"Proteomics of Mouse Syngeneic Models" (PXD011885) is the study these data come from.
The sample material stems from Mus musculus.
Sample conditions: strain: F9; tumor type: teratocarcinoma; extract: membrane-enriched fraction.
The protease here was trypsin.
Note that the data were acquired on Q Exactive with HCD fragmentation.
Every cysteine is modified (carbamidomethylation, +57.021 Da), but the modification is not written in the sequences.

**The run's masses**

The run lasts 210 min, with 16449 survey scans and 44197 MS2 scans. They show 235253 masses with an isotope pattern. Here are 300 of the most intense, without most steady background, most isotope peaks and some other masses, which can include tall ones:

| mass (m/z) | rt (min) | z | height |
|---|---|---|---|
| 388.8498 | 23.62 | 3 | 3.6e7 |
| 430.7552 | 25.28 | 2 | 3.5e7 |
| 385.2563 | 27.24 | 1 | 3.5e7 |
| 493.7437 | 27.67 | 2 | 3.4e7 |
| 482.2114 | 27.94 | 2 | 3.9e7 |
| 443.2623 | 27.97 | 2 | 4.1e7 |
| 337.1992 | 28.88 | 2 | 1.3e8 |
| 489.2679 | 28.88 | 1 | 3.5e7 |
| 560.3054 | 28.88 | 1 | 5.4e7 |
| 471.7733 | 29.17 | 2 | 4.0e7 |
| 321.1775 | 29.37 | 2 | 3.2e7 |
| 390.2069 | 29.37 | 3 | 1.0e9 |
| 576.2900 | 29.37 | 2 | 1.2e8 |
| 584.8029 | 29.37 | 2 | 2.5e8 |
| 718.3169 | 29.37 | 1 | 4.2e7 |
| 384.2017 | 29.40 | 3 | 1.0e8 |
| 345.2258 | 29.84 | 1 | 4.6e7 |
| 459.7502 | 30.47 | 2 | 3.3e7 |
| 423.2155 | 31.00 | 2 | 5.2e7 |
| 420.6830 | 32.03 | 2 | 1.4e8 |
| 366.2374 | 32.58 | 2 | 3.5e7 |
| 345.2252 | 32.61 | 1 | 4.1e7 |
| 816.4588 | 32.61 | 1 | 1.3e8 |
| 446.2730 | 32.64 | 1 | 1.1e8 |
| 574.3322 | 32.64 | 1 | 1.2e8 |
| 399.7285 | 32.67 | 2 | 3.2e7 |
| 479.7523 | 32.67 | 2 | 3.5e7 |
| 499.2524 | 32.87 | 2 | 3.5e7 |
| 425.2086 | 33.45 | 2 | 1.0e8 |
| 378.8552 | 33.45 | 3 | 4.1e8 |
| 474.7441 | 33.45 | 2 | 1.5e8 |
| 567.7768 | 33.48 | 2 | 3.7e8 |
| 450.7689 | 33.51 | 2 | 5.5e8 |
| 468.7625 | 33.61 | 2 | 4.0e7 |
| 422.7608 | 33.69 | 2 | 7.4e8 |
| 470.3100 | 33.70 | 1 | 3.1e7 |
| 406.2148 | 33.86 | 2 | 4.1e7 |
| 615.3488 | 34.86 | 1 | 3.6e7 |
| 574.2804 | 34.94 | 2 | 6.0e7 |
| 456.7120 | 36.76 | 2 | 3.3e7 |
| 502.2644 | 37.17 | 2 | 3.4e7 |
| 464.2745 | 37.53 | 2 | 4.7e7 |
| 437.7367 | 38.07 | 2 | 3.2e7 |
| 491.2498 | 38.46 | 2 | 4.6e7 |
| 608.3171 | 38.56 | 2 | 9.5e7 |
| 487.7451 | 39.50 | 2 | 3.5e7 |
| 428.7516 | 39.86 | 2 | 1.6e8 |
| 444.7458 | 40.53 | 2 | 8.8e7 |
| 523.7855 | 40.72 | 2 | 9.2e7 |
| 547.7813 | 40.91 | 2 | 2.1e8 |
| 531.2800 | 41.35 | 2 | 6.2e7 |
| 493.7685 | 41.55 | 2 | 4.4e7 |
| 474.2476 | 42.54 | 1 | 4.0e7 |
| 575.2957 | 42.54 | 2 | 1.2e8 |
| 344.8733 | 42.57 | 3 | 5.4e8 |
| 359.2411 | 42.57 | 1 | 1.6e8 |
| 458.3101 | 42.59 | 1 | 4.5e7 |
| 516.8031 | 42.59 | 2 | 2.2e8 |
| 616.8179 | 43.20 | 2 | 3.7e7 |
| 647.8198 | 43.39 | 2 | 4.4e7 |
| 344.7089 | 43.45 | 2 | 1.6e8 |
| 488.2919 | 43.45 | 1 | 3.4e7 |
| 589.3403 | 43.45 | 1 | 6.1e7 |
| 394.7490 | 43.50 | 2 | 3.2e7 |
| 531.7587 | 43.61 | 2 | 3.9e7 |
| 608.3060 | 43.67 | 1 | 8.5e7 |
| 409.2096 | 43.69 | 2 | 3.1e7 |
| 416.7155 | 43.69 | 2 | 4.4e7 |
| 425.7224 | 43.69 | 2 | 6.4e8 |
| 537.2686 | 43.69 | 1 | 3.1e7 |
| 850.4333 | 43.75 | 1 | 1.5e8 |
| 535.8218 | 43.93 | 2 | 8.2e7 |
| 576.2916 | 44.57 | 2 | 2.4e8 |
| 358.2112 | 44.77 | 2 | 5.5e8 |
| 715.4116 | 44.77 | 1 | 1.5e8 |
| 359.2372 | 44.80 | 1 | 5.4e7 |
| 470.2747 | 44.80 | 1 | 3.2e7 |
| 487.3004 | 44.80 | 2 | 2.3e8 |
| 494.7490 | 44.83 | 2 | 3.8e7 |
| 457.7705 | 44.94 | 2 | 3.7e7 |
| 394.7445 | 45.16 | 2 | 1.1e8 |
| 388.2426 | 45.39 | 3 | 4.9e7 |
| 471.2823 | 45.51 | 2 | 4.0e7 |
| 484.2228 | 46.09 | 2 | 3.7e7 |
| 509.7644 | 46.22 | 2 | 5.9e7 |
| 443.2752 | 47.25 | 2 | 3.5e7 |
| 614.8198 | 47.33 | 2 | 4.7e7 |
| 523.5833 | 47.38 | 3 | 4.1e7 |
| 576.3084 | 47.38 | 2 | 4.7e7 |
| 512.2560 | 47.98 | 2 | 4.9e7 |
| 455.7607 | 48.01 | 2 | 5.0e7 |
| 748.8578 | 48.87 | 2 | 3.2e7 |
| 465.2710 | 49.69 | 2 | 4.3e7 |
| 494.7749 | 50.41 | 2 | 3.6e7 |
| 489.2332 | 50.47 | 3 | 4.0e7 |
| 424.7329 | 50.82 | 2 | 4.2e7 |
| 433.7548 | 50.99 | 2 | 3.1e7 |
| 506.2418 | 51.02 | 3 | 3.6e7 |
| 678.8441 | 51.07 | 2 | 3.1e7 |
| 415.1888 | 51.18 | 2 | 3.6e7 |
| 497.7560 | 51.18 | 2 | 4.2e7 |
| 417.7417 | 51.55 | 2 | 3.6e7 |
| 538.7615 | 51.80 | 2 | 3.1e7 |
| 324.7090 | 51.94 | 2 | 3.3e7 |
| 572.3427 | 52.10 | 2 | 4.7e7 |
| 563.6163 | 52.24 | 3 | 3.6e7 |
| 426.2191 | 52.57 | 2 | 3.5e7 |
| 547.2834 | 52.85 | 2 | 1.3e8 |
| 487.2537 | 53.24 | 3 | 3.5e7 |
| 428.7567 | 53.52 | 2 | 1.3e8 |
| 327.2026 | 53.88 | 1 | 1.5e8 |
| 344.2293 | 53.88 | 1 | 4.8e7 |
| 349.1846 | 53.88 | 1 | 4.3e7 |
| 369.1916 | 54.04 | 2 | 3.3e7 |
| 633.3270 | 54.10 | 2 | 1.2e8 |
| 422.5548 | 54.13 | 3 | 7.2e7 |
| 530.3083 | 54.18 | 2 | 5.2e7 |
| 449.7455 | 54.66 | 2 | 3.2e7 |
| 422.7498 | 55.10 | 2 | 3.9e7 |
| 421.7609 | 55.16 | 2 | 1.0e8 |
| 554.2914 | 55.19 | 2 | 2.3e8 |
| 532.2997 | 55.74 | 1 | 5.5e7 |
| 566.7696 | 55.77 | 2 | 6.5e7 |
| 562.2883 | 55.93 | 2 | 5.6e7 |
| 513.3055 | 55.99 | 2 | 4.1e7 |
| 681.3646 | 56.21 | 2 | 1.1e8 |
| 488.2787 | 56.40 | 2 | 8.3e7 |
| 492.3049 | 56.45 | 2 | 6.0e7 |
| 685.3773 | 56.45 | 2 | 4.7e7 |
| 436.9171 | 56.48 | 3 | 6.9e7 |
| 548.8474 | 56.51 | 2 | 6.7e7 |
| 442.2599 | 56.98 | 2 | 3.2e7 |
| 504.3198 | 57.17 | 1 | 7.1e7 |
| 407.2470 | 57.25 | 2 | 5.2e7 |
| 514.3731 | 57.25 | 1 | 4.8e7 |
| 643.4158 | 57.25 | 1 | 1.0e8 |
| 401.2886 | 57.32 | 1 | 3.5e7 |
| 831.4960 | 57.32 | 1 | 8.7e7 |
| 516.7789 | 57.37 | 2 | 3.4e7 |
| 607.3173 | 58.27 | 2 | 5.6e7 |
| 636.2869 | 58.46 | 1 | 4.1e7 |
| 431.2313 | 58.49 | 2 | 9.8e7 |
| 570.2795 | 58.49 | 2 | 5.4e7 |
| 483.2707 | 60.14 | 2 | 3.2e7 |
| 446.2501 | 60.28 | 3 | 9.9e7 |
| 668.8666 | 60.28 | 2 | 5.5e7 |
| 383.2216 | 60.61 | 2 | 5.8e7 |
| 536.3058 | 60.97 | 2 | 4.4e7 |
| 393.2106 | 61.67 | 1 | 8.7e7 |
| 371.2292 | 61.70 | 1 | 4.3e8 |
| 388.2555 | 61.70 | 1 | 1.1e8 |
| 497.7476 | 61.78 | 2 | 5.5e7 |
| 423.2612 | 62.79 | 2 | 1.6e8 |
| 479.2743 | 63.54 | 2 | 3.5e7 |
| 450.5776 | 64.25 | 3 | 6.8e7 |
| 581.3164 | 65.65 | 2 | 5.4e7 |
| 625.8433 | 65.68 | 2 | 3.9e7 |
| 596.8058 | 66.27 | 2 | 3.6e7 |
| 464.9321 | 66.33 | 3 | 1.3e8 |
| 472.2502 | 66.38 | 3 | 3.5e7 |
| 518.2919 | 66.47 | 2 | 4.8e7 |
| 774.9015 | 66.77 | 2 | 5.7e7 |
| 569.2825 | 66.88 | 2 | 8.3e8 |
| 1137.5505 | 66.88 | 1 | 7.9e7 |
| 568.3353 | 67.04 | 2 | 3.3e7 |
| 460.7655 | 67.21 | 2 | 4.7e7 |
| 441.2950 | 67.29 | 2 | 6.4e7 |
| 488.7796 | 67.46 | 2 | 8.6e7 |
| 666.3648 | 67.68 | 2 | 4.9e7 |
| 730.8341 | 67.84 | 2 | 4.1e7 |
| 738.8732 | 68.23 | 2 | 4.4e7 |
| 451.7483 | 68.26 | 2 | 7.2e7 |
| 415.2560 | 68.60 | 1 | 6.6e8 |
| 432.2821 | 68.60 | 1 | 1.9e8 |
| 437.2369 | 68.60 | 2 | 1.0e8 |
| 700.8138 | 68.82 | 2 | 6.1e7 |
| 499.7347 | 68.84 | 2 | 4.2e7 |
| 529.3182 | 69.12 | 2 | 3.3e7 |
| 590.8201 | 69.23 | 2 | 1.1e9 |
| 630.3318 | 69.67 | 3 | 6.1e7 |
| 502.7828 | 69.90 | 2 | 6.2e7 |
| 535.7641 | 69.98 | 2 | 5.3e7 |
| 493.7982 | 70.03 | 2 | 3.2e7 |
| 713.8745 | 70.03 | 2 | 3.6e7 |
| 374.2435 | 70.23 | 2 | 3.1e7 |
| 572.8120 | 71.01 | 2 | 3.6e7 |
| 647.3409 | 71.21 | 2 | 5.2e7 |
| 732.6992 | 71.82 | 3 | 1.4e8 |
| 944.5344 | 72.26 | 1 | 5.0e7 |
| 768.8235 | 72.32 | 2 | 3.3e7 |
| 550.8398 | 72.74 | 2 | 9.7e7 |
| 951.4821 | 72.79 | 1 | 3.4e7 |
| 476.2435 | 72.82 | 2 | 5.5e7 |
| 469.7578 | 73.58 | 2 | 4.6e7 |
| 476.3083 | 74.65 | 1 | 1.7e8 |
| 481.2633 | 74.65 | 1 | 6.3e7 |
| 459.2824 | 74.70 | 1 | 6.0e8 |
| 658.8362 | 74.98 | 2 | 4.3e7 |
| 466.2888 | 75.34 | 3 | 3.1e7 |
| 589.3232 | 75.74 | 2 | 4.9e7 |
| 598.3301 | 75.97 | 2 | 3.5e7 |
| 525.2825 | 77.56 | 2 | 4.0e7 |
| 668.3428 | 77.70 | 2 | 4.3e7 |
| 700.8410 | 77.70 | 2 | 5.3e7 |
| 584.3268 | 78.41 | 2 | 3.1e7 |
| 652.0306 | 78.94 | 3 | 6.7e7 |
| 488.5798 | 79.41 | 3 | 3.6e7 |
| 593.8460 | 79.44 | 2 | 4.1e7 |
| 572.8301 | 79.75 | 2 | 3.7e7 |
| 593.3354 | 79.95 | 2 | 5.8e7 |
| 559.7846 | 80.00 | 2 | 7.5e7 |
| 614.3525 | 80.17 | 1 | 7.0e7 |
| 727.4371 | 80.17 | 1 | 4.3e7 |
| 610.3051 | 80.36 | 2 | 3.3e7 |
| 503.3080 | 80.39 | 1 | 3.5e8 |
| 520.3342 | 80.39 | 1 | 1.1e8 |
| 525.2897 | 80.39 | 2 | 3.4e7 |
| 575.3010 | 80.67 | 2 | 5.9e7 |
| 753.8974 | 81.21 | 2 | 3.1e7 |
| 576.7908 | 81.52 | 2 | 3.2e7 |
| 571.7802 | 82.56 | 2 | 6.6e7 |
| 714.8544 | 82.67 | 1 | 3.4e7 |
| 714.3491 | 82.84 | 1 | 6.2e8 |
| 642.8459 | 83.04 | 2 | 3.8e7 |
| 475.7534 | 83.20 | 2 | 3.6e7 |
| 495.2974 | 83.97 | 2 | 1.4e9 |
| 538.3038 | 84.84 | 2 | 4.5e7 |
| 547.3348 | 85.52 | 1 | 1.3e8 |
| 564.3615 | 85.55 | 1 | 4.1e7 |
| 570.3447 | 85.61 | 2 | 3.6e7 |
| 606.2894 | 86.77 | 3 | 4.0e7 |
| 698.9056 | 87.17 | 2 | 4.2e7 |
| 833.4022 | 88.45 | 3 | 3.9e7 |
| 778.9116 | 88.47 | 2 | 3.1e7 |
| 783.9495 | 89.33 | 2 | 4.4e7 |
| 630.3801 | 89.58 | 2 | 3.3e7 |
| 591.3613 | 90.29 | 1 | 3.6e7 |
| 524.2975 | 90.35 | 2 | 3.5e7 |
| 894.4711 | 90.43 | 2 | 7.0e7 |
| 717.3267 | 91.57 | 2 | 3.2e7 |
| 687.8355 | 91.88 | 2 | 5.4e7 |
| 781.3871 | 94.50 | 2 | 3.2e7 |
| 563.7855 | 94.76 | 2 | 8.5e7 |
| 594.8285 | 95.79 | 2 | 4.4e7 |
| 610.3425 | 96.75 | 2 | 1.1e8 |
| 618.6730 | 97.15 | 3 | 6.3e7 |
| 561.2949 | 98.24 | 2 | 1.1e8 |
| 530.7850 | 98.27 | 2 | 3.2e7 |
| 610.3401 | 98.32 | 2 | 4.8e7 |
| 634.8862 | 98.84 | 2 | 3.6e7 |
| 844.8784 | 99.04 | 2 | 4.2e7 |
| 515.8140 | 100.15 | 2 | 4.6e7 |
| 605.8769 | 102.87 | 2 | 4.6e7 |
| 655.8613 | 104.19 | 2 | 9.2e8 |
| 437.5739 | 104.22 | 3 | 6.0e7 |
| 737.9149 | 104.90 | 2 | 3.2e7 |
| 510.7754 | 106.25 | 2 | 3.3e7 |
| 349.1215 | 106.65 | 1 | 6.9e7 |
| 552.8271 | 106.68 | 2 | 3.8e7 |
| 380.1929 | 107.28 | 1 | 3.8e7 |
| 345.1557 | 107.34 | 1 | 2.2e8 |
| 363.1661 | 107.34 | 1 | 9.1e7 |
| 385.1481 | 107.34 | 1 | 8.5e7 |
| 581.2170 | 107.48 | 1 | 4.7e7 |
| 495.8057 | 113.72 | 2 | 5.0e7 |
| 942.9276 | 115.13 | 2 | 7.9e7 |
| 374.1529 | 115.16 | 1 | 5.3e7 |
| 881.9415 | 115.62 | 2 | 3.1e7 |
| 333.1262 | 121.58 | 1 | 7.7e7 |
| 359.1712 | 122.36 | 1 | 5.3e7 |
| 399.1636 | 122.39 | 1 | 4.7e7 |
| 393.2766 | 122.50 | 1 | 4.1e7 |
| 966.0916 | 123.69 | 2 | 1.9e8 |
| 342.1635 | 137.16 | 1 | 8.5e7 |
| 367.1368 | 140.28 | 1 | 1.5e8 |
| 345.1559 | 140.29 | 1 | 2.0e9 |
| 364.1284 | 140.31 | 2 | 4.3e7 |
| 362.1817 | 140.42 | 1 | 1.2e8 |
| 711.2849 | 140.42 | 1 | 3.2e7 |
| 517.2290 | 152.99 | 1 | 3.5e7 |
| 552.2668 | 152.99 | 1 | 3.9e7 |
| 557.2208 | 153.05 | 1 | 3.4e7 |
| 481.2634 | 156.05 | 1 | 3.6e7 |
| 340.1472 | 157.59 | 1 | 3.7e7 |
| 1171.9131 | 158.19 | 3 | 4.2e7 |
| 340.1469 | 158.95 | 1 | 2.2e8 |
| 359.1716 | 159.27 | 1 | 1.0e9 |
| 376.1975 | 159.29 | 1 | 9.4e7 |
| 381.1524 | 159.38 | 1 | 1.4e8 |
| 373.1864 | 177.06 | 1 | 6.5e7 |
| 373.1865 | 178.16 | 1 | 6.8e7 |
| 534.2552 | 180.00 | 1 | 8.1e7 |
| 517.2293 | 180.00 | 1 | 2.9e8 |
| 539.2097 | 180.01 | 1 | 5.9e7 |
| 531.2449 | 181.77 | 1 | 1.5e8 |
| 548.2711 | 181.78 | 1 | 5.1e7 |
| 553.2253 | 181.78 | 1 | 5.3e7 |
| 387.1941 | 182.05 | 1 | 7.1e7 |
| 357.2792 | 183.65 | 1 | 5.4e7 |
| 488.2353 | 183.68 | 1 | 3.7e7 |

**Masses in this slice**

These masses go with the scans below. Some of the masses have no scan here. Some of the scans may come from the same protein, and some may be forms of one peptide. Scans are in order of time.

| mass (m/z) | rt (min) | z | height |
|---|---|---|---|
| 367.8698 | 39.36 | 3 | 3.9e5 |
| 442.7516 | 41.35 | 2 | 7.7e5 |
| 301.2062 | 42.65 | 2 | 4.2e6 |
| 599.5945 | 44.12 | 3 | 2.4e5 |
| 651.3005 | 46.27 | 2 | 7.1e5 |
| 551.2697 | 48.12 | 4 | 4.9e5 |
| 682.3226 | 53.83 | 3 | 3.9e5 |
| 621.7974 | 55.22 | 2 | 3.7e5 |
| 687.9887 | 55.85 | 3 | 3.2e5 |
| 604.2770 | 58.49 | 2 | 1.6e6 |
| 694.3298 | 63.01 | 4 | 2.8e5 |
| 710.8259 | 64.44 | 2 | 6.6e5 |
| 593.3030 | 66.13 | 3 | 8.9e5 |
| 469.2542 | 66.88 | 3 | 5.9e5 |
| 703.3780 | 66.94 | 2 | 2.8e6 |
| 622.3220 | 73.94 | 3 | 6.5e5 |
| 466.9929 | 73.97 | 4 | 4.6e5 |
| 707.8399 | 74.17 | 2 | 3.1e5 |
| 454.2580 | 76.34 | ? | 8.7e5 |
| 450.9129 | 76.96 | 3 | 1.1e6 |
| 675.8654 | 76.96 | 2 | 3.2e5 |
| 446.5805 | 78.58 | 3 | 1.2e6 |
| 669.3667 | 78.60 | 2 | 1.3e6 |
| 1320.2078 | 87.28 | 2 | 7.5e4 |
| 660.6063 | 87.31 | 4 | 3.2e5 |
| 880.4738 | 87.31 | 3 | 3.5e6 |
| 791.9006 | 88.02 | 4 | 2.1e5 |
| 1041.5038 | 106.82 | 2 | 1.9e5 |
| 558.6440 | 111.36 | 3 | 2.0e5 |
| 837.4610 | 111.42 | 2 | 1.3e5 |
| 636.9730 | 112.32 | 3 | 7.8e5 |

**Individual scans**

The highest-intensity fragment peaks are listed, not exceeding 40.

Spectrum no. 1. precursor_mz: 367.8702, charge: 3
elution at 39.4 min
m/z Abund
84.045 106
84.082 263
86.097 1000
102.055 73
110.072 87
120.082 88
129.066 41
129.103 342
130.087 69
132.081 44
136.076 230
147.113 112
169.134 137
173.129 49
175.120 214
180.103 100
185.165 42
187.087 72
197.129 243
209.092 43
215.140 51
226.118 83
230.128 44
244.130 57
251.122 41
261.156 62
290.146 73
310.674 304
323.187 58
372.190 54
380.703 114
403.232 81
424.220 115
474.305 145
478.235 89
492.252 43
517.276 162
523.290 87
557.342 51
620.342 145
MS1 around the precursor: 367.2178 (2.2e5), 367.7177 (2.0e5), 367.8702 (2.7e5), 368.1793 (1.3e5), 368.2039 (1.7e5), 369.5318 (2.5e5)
Interpretation: ELVDKNIDR, 0.99
Peak annotations: immonium E-H2O = 84.045 | immonium K-NH3 = 84.082 | immonium L/I = 86.097 | a1 = 102.055 | y1 = 175.120 | a2 = 215.140 | y2 = 290.146 | y5^2 = 323.187 | y6-NH3^2 = 372.190 | y6^2 = 380.703 | y3 = 403.232 | y4 = 517.276

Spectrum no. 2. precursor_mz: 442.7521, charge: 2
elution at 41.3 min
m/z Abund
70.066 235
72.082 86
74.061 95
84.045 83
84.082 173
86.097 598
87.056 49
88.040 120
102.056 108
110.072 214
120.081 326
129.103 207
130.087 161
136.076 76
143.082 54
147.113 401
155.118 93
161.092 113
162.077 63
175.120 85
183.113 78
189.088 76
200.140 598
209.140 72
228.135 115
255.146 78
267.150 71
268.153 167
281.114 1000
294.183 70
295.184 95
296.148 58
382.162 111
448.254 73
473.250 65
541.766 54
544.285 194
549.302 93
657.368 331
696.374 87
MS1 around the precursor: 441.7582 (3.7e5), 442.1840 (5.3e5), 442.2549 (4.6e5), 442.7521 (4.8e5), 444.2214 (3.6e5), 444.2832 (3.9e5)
Interpretation: NILASNPR, 0.99
Peak annotations: immonium P = 70.066 | immonium L/I = 86.097 | a1 = 87.056 | y1 = 175.120 | a2 = 200.140 | b2 = 228.135 | y2-NH3 = 255.146 | y4 = 473.250 | y5 = 544.285 | y6 = 657.368

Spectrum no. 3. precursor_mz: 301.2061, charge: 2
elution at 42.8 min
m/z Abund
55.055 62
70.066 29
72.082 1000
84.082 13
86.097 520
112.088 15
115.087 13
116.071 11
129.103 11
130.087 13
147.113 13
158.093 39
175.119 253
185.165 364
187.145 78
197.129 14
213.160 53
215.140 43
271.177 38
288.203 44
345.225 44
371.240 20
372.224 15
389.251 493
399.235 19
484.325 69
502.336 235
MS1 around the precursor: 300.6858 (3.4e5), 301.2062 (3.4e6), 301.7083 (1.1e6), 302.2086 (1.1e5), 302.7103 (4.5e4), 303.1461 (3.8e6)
Interpretation: no peptide assigned

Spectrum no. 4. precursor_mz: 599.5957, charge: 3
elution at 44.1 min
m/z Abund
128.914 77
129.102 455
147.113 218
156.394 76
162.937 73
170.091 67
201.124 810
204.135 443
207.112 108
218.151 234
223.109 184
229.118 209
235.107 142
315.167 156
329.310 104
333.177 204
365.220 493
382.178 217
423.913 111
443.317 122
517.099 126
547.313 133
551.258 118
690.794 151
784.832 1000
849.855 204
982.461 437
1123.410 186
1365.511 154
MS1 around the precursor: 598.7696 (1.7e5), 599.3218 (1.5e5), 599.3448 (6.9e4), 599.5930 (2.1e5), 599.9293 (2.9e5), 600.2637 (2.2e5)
Interpretation: VEGMTCHSCTSTIEGK, 0.90
Peak annotations: y1-H2O = 129.102 | y1 = 147.113 | a2 = 201.124 | y2 = 204.135 | b2 = 229.118 | y3-H2O = 315.167 | y3 = 333.177 | y5 = 547.313 | y10-H2O^2 = 551.258 | y12^2 = 690.794 | y14^2 = 784.832 | y9 = 982.461

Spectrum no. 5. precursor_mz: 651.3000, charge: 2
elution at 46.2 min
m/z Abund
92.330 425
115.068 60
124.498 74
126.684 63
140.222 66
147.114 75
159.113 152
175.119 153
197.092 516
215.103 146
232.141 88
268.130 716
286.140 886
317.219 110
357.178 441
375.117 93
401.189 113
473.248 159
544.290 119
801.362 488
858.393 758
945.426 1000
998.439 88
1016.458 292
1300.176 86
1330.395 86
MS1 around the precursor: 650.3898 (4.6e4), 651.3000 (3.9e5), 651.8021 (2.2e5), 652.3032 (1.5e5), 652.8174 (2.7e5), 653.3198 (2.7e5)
Interpretation: [Acetyl]-ATAASGPCAGGSPR, 0.99
Peak annotations: y1 = 175.119 | b2-H2O = 197.092 | b2 = 215.103 | b3-H2O = 268.130 | b3 = 286.140 | b4 = 357.178 | y8^2 = 401.189 | y5 = 473.248 | y6 = 544.290 | y8 = 801.362 | y9 = 858.393 | y10 = 945.426 | y11-H2O = 998.439 | y11 = 1016.458

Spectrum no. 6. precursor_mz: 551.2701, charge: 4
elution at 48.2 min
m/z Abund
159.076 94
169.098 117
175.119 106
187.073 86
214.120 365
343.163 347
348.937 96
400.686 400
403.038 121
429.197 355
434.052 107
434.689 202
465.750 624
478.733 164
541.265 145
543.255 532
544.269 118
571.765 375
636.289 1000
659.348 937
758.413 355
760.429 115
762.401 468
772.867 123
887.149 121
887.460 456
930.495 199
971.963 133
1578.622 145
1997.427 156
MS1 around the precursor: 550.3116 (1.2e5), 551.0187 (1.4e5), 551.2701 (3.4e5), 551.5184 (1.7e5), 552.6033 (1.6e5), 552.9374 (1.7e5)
Interpretation: RRADGEDGVEGEPASLQTADK as its M+1 isotope, 0.90
Peak annotations: int AS = 159.076 | int PA = 169.098 | int AD = 187.073 | int GVEG = 343.163 | b7^2 = 400.686 | b8^2 = 429.197 | y9^2 = 465.750 | b9^2 = 478.733 | b10^2 = 543.255 | y5-H2O = 544.269 | b11^2 = 571.765 | b12^2 = 636.289 | y7 = 762.401 | y9 = 930.495

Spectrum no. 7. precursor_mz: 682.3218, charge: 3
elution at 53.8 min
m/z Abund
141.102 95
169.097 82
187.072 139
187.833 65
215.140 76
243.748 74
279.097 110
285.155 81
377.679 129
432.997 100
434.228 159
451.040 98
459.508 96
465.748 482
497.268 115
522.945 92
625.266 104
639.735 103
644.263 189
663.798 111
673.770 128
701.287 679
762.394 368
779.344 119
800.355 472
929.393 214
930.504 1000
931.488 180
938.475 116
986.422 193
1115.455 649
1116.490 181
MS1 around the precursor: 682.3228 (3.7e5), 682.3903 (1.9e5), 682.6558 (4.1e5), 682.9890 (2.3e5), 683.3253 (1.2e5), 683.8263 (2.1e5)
Interpretation: RADGEDGVEGEPASLQTADK, 0.90
Peak annotations: int PA-CO = 141.102 | int PA = 169.097 | int AD = 187.072 | y4 = 434.228 | y9^2 = 465.748 | int PASLQ = 497.268 | b6 = 644.263 | b7 = 701.287 | y7 = 762.394 | b8 = 800.355 | b9 = 929.393 | y9 = 930.504 | b10 = 986.422 | b11 = 1115.455

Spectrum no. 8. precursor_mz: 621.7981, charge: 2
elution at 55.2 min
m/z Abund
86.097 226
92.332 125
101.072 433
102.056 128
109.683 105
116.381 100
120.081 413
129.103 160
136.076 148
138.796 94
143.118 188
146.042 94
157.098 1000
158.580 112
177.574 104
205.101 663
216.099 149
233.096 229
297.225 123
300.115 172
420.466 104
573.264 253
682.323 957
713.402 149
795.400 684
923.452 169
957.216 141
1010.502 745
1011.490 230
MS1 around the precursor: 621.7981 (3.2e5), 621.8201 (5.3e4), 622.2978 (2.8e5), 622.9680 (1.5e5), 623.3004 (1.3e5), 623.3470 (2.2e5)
Interpretation: TMSQLSTTMSR, 0.90
Peak annotations: immonium L/I = 86.097 | immonium Q = 101.072 | a2 = 205.101 | int SQ = 216.099 | b2 = 233.096 | y6 = 682.323 | y7 = 795.400 | y8 = 923.452 | y9 = 1010.502

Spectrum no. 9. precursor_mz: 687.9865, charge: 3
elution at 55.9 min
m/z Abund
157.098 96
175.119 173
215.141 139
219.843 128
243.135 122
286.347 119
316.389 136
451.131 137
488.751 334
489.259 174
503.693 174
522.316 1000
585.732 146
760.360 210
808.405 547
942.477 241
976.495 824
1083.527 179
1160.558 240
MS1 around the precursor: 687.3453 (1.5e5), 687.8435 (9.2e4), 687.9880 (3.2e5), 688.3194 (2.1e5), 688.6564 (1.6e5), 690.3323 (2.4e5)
Interpretation: LEDQGAQCPSPAGGGDPLHR, 0.90
Peak annotations: y1 = 175.119 | a2 = 215.141 | b2 = 243.135 | y10^2 = 488.751 | y4 = 522.316 | y15^2 = 760.360 | y8 = 808.405 | y10 = 976.495

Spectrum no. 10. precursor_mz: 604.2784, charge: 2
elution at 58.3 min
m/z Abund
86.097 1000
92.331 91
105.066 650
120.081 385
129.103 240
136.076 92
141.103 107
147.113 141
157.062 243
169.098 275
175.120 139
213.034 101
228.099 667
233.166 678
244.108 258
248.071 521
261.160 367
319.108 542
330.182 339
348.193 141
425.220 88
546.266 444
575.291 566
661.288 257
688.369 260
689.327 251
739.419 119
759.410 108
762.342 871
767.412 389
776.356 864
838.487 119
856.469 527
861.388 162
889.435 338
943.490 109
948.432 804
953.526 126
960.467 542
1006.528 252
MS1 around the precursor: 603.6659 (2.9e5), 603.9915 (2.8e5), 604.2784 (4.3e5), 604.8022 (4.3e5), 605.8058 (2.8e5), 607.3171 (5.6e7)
Interpretation: SCAISYTSYR, 0.99
Peak annotations: immonium L/I = 86.097 | immonium Y = 136.076 | y1 = 175.120 | b2 = 248.071 | b3 = 319.108 | y3 = 425.220 | y5 = 689.327 | y6 = 776.356 | y7 = 889.435 | y8 = 960.467

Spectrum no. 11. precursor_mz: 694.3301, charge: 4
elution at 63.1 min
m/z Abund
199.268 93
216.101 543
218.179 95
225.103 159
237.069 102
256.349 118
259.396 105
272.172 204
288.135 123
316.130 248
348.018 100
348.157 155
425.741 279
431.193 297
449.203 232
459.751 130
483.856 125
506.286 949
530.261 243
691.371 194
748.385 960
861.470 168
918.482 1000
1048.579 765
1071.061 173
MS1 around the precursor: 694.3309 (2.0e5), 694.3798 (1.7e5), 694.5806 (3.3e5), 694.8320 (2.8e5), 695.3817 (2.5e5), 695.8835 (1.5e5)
Interpretation: WESDDAASQTGHGVSTQVGLGGQPHPR, 0.90
Peak annotations: y2 = 272.172 | a2 = 288.135 | b2 = 316.130 | y9^2 = 459.751 | y4 = 506.286 | y6 = 691.371 | y7 = 748.385 | y8 = 861.470 | y9 = 918.482

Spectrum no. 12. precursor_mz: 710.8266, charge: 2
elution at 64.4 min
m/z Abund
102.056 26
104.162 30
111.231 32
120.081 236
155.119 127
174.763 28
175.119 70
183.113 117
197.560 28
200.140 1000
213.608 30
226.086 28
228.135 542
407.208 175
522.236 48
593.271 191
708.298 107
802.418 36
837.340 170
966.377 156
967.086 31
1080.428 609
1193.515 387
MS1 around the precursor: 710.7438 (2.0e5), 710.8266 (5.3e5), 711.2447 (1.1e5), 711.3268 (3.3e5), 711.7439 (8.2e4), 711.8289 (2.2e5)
Interpretation: NIINEEDADTMR, 0.99
Peak annotations: immonium E = 102.056 | y1 = 175.119 | a2 = 200.140 | b2 = 228.135 | y3 = 407.208 | y4 = 522.236 | y5 = 593.271 | y6 = 708.298 | y7 = 837.340 | y8 = 966.377 | y9 = 1080.428 | y10 = 1193.515

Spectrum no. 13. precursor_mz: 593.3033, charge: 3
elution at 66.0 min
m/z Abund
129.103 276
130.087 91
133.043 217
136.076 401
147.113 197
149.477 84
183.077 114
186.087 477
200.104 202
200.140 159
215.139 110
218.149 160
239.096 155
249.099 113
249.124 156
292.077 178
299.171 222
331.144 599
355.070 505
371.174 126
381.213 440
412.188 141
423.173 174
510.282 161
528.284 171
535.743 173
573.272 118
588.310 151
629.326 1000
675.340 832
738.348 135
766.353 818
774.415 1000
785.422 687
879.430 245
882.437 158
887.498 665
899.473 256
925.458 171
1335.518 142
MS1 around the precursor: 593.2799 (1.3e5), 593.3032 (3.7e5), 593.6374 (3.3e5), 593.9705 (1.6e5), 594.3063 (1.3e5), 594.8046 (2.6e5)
Interpretation: AQTAHEGALNGVTFYAK, 0.99
Peak annotations: y1-H2O = 129.103 | y1-NH3 = 130.087 | immonium Y = 136.076 | y1 = 147.113 | b2-NH3 = 183.077 | b2 = 200.104 | y2-H2O = 200.140 | y2 = 218.149 | int TF = 249.124 | int ALN = 299.171 | y3 = 381.213 | int TFY = 412.188 | y4 = 528.284 | y5 = 629.326 | b8 = 766.353 | y7 = 785.422 | b9 = 879.430 | y8-NH3 = 882.437 | y8 = 899.473

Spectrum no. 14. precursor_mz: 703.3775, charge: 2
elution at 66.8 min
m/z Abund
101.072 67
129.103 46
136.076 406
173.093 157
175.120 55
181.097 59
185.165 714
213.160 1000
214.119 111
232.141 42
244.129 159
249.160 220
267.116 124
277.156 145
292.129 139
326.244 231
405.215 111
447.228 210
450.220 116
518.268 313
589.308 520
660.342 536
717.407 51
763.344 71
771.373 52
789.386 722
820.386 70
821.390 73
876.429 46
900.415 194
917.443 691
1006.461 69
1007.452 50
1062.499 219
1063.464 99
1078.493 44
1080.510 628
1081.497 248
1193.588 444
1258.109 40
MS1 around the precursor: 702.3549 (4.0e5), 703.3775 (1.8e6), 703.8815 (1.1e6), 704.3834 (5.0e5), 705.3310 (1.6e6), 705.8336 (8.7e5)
Interpretation: LVLYQEAAATNGR, 0.99
Peak annotations: immonium Q = 101.072 | immonium Y = 136.076 | int AT = 173.093 | y1 = 175.120 | a2 = 185.165 | b2 = 213.160 | int AAA = 214.119 | y2 = 232.141 | int AAT = 244.129 | int LY-CO = 249.160 | int LY = 277.156 | int YQ = 292.129 | b3 = 326.244 | int LYQ = 405.215 | y4 = 447.228 | y9-H2O^2 = 450.220 | y5 = 518.268 | y6 = 589.308 | y7 = 660.342 | y8-H2O = 771.373 | y8 = 789.386 | y9-NH3 = 900.415 | y9 = 917.443 | y10-H2O = 1062.499 | y10 = 1080.510 | y11 = 1193.588

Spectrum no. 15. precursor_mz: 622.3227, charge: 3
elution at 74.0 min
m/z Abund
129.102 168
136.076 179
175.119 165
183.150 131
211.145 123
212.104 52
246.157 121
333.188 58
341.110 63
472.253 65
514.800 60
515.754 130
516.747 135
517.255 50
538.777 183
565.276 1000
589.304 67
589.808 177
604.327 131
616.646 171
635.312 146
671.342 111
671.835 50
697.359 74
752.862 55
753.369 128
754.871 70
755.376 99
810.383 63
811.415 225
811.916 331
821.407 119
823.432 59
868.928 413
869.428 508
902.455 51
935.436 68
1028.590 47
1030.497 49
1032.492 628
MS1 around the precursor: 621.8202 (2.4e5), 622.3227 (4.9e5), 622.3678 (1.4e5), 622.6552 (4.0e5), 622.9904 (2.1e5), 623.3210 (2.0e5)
Interpretation: KDLDADREVTFLEASR, 0.99
Peak annotations: y1 = 175.119 | y3 = 333.188 | y10^2 = 604.327 | prec-NH3^3 = 616.646 | y12^2 = 697.359 | y13^2 = 754.871 | y13^2 13C = 755.376 | y14^2 = 811.415 | y14^2 13C = 811.916 | y7 = 823.432 | y15^2 = 868.928 | y15^2 13C = 869.428

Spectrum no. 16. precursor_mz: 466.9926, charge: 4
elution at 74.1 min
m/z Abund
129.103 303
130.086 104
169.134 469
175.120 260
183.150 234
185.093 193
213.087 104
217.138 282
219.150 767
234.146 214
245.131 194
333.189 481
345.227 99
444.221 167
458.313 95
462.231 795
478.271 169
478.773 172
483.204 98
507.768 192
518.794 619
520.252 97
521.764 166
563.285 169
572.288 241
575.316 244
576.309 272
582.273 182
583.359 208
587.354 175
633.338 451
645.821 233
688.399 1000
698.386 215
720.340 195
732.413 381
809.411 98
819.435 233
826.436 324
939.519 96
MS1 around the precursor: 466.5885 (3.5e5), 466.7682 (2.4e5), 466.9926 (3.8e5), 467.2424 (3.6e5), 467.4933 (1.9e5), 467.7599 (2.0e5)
Interpretation: KDLDADREVTFLEASR, 0.90
Peak annotations: y1 = 175.120 | y3 = 333.189 | y4-H2O = 444.221 | y4 = 462.231 | b9^2 = 521.764 | b10-H2O^2 = 563.285 | b10^2 = 572.288 | y5 = 575.316 | b11^2 = 645.821

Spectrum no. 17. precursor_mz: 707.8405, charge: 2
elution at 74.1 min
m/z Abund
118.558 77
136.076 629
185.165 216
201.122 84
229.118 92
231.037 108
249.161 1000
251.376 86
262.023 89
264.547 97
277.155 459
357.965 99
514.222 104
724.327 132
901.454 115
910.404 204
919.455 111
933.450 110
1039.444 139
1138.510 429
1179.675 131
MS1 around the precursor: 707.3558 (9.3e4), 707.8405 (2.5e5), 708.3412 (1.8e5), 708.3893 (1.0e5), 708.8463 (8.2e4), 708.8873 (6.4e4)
Interpretation: YIVEWSTQTCK, 0.90
Peak annotations: immonium Y = 136.076 | int VE-CO = 201.122 | int VE = 229.118 | a2 = 249.161 | b2 = 277.155 | y6 = 724.327 | y7 = 910.404 | y8 = 1039.444 | y9 = 1138.510

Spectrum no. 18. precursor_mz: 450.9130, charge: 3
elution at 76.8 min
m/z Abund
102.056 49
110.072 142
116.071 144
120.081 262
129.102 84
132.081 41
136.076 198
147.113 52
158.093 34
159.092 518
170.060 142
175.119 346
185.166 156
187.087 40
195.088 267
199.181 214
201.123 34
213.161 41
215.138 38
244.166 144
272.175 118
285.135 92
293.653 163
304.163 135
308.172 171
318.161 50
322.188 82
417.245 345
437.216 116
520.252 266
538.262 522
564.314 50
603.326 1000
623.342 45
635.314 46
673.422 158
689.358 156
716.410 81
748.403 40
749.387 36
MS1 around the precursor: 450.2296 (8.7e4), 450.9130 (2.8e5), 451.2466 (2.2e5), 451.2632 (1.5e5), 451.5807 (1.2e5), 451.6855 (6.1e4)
Interpretation: GHLETPIWIER, 0.99
Peak annotations: immonium E = 102.056 | immonium H = 110.072 | y1-NH3 = 158.093 | immonium W = 159.092 | y1 = 175.119 | b2 = 195.088 | y4-NH3^2 = 293.653 | y2 = 304.163 | b3 = 308.172 | b6^2 = 318.161 | y3 = 417.245 | b4 = 437.216 | b5-H2O = 520.252 | b5 = 538.262 | y4 = 603.326 | b6 = 635.314 | y5 = 716.410 | b7 = 748.403

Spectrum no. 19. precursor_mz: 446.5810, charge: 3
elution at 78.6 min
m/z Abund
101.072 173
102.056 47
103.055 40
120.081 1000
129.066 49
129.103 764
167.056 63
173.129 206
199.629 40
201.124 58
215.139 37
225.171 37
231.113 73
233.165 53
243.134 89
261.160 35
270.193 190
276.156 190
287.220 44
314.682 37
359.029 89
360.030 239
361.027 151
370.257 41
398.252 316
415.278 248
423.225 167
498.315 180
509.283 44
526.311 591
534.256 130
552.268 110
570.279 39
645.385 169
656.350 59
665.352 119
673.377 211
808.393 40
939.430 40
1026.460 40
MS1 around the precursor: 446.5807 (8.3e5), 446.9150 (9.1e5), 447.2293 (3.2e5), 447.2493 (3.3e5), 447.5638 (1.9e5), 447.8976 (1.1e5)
Interpretation: RLQQFLEFKE, 0.99
Peak annotations: immonium Q = 101.072 | immonium E = 102.056 | immonium F = 120.081 | b3^2 = 199.629 | int LE-CO = 215.139 | int FL-CO = 233.165 | int LE = 243.134 | int FL = 261.160 | b2 = 270.193 | y2 = 276.156 | a3 = 370.257 | b3 = 398.252 | y3 = 423.225 | a4 = 498.315 | b4-NH3 = 509.283 | b4 = 526.311 | y4-H2O = 534.256 | y4 = 552.268 | a5 = 645.385 | b5-NH3 = 656.350 | y5 = 665.352 | b5 = 673.377

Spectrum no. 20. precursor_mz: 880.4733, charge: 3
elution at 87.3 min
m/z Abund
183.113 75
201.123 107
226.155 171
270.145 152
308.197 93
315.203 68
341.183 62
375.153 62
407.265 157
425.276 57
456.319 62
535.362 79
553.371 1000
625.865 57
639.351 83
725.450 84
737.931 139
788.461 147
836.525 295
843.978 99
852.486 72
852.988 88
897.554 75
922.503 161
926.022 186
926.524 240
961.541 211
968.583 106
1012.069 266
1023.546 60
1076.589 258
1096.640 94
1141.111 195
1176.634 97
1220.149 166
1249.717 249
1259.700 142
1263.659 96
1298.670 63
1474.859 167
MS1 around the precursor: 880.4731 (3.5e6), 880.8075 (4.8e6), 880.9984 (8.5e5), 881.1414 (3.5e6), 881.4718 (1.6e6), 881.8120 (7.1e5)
Interpretation: LSSAEETAFQTPKPSQTPSVPPLVK, 0.99
Peak annotations: b2-H2O = 183.113 | b2 = 201.123 | int PK = 226.155 | b3-H2O = 270.145 | int PPL = 308.197 | b4-H2O = 341.183 | int SSAE = 375.153 | int VPPL = 407.265 | y4 = 456.319 | y5 = 553.371 | int PKPSQT = 639.351 | y14^2 = 737.931 | y15^2 = 788.461 | y8 = 836.525 | y16-NH3^2 = 843.978 | y16^2 = 852.486 | y16^2 13C = 852.988 | y17^2 = 926.022 | y17^2 13C = 926.524 | y18^2 = 961.541 | y19^2 = 1012.069 | y20^2 = 1076.589 | y21^2 = 1141.111 | y22^2 = 1176.634 | y23^2 = 1220.149 | y12 = 1249.717 | y24^2 = 1263.659 | y14 = 1474.859

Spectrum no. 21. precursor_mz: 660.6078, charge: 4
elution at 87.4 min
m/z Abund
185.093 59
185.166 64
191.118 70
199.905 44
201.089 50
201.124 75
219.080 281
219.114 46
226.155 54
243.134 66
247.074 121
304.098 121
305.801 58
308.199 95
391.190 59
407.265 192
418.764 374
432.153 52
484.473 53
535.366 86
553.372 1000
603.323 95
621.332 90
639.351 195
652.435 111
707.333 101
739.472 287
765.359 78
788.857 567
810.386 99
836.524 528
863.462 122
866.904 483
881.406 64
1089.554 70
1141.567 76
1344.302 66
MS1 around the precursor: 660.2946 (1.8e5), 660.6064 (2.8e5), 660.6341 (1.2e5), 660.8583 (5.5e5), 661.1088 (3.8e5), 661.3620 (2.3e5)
The same neutral mass as scan 20, in a different charge state and at about the same time. Shared peaks include that scan's b2, y5 and y8.
Interpretation: LSSAEETAFQTPKPSQTPSVPPLVK, 0.60
Peak annotations: b2 = 201.124 | int PPL = 308.199 | int VPPL = 407.265 | y8^2 = 418.764 | y5 = 553.372 | y6 = 652.435 | y7 = 739.472 | y8 = 836.524

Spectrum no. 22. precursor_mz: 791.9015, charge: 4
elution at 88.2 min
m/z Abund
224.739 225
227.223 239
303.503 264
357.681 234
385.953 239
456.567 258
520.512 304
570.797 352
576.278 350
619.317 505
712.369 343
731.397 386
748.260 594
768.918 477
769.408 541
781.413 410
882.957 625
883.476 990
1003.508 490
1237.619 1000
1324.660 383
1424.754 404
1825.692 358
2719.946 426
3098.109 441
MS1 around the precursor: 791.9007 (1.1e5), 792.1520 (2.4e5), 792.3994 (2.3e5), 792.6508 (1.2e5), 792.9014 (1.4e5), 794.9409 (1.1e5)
Interpretation: VKPSNSSCDPGASIDIIVSPHGGLTVSAQDR, 0.90
Peak annotations: y11^2 = 570.797 | y5 = 576.278 | y12^2 = 619.317 | y14^2 = 712.369 | y15^2 = 768.918 | y17^2 = 882.957 | y10 = 1003.508 | y12 = 1237.619 | y13 = 1324.660

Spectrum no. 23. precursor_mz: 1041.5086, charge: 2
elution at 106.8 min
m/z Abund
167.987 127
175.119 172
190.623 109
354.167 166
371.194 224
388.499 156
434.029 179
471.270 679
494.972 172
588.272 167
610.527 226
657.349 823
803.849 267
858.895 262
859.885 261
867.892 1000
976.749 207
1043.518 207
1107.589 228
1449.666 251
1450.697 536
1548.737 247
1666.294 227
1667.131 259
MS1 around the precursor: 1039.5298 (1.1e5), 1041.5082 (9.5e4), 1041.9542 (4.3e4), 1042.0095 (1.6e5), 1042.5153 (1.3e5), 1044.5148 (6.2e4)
Interpretation: QELYVQDYASIDWPAQR, 0.90
Peak annotations: y1 = 175.119 | b3-NH3 = 354.167 | b3 = 371.194 | y4 = 471.270 | y5 = 657.349 | y9 = 1043.518 | y12 = 1449.666 | y13 = 1548.737

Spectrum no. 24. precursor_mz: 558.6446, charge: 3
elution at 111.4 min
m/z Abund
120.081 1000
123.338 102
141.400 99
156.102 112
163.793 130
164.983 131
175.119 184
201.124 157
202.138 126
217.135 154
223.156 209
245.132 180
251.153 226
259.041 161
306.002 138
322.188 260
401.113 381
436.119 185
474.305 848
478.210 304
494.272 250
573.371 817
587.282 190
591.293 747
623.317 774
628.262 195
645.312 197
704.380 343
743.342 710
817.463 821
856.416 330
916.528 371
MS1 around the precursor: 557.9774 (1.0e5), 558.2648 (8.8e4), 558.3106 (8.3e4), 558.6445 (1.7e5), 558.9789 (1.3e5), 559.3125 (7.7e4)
Interpretation: MLASQNIVLILCGNK, 0.99
Peak annotations: a2 = 217.135 | b2 = 245.132 | y4 = 478.210 | y5 = 591.293 | b6 = 645.312 | y6 = 704.380 | y7 = 817.463 | y8 = 916.528

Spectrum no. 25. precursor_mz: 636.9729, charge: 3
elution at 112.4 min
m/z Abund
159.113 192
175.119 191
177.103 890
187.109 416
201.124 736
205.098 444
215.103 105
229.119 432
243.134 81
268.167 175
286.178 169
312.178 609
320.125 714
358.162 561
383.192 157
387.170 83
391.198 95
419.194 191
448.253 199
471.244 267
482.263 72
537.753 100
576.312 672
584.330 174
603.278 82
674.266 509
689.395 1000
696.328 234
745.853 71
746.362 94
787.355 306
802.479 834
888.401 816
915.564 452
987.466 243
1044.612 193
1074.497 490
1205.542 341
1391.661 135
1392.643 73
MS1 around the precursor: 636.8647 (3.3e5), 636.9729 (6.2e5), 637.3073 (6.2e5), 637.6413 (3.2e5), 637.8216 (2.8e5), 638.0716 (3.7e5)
Interpretation: GFDVVSVMSVTLSCDHR, 0.99
Peak annotations: int VS-CO = 159.113 | y1 = 175.119 | a2 = 177.103 | int VS = 187.109 | int VT = 201.124 | b2 = 205.098 | int DV = 215.103 | int VVS-H2O = 268.167 | int VVS = 286.178 | y2 = 312.178 | b3 = 320.125 | a4 = 391.198 | b4 = 419.194 | y9^2 = 537.753 | y10^2 = 603.278 | y5 = 674.266 | y12^2 = 696.328 | y13^2 = 745.853 | y13^2 13C = 746.362 | y6 = 787.355 | y7 = 888.401 | y8 = 987.466 | y9 = 1074.497 | y10 = 1205.542 | y12 = 1391.661

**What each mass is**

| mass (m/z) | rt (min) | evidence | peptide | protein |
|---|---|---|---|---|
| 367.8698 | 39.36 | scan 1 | ELVDKNIDR | Yif1b |
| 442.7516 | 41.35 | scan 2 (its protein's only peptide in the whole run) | NILASNPR | Asf1b (or a close relative) (rests on one peptide) |
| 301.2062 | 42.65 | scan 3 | unknown | - |
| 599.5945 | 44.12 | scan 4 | VEGMTCHSCTSTIEGK | Atp7a |
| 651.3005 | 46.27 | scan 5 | [Acetyl]-ATAASGPCAGGSPR | Ndc1 |
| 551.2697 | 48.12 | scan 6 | RRADGEDGVEGEPASLQTADK as its M+1 isotope | Rsf1 |
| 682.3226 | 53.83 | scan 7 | RADGEDGVEGEPASLQTADK | Rsf1 |
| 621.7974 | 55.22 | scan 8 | TMSQLSTTMSR | Pkd2 |
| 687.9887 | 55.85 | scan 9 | LEDQGAQCPSPAGGGDPLHR | Pkd2 |
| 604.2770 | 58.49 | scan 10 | SCAISYTSYR | Lss |
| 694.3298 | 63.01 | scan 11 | WESDDAASQTGHGVSTQVGLGGQPHPR | Pkd2 |
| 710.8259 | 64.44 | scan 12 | NIINEEDADTMR | Rsf1 |
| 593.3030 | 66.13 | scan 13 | AQTAHEGALNGVTFYAK | Lss |
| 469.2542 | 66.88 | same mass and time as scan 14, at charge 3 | LVLYQEAAATNGR | Ndc1 |
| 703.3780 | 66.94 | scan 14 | LVLYQEAAATNGR | Ndc1 |
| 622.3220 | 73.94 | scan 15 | KDLDADREVTFLEASR | Rab4a |
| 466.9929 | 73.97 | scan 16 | KDLDADREVTFLEASR | Rab4a |
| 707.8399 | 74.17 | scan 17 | YIVEWSTQTCK | Wdr43 |
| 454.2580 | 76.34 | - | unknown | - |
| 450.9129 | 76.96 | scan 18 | GHLETPIWIER | Ganab |
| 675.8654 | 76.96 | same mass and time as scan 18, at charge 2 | GHLETPIWIER | Ganab |
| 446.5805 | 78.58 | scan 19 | RLQQFLEFKE | Ndc1 |
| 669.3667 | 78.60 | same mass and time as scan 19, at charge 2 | RLQQFLEFKE | Ndc1 |
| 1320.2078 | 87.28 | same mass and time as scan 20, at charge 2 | LSSAEETAFQTPKPSQTPSVPPLVK | Ndc1 |
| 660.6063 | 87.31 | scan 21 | LSSAEETAFQTPKPSQTPSVPPLVK (uncertain) | Ndc1, if the peptide is right |
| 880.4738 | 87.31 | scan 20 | LSSAEETAFQTPKPSQTPSVPPLVK | Ndc1 |
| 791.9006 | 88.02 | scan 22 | VKPSNSSCDPGASIDIIVSPHGGLTVSAQDR | Mospd2 |
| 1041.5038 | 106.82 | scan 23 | QELYVQDYASIDWPAQR | Lss |
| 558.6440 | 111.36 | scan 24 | MLASQNIVLILCGNK | Rab4a |
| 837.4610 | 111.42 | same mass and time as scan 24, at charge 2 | MLASQNIVLILCGNK | Rab4a |
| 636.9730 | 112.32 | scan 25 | GFDVVSVMSVTLSCDHR | a variant or close relative of Dlat |

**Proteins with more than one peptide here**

- Scans 5, 14, 19 and 20: 4 peptides of Nucleoporin NDC1 (Ndc1, Q8VCB1). These scans cover residues 2-15, 381-393, 405-429 and 664-673 of its 673 residues. Scan 21 may belong here too.
- Scans 6, 7 and 12: 3 peptides of Remodeling and spacing factor 1 (Rsf1, E9PWW9). These scans cover residues 144-155 and 802-822 of its 1441 residues.
- Scans 8, 9 and 11: 3 peptides of Polycystin-2 (Pkd2, O35245). These scans cover residues 155-174, 580-590 and 914-940 of its 966 residues.
- Scans 10, 13 and 23: 3 peptides of Lanosterol synthase (Lss, Q8BLN5). These scans cover residues 71-87, 262-278 and 700-709 of its 733 residues.
- Scans 15, 16 and 24: 2 peptides of Ras-related protein Rab-4A (Rab4a, P56371). These scans cover residues 113-143 of its 218 residues.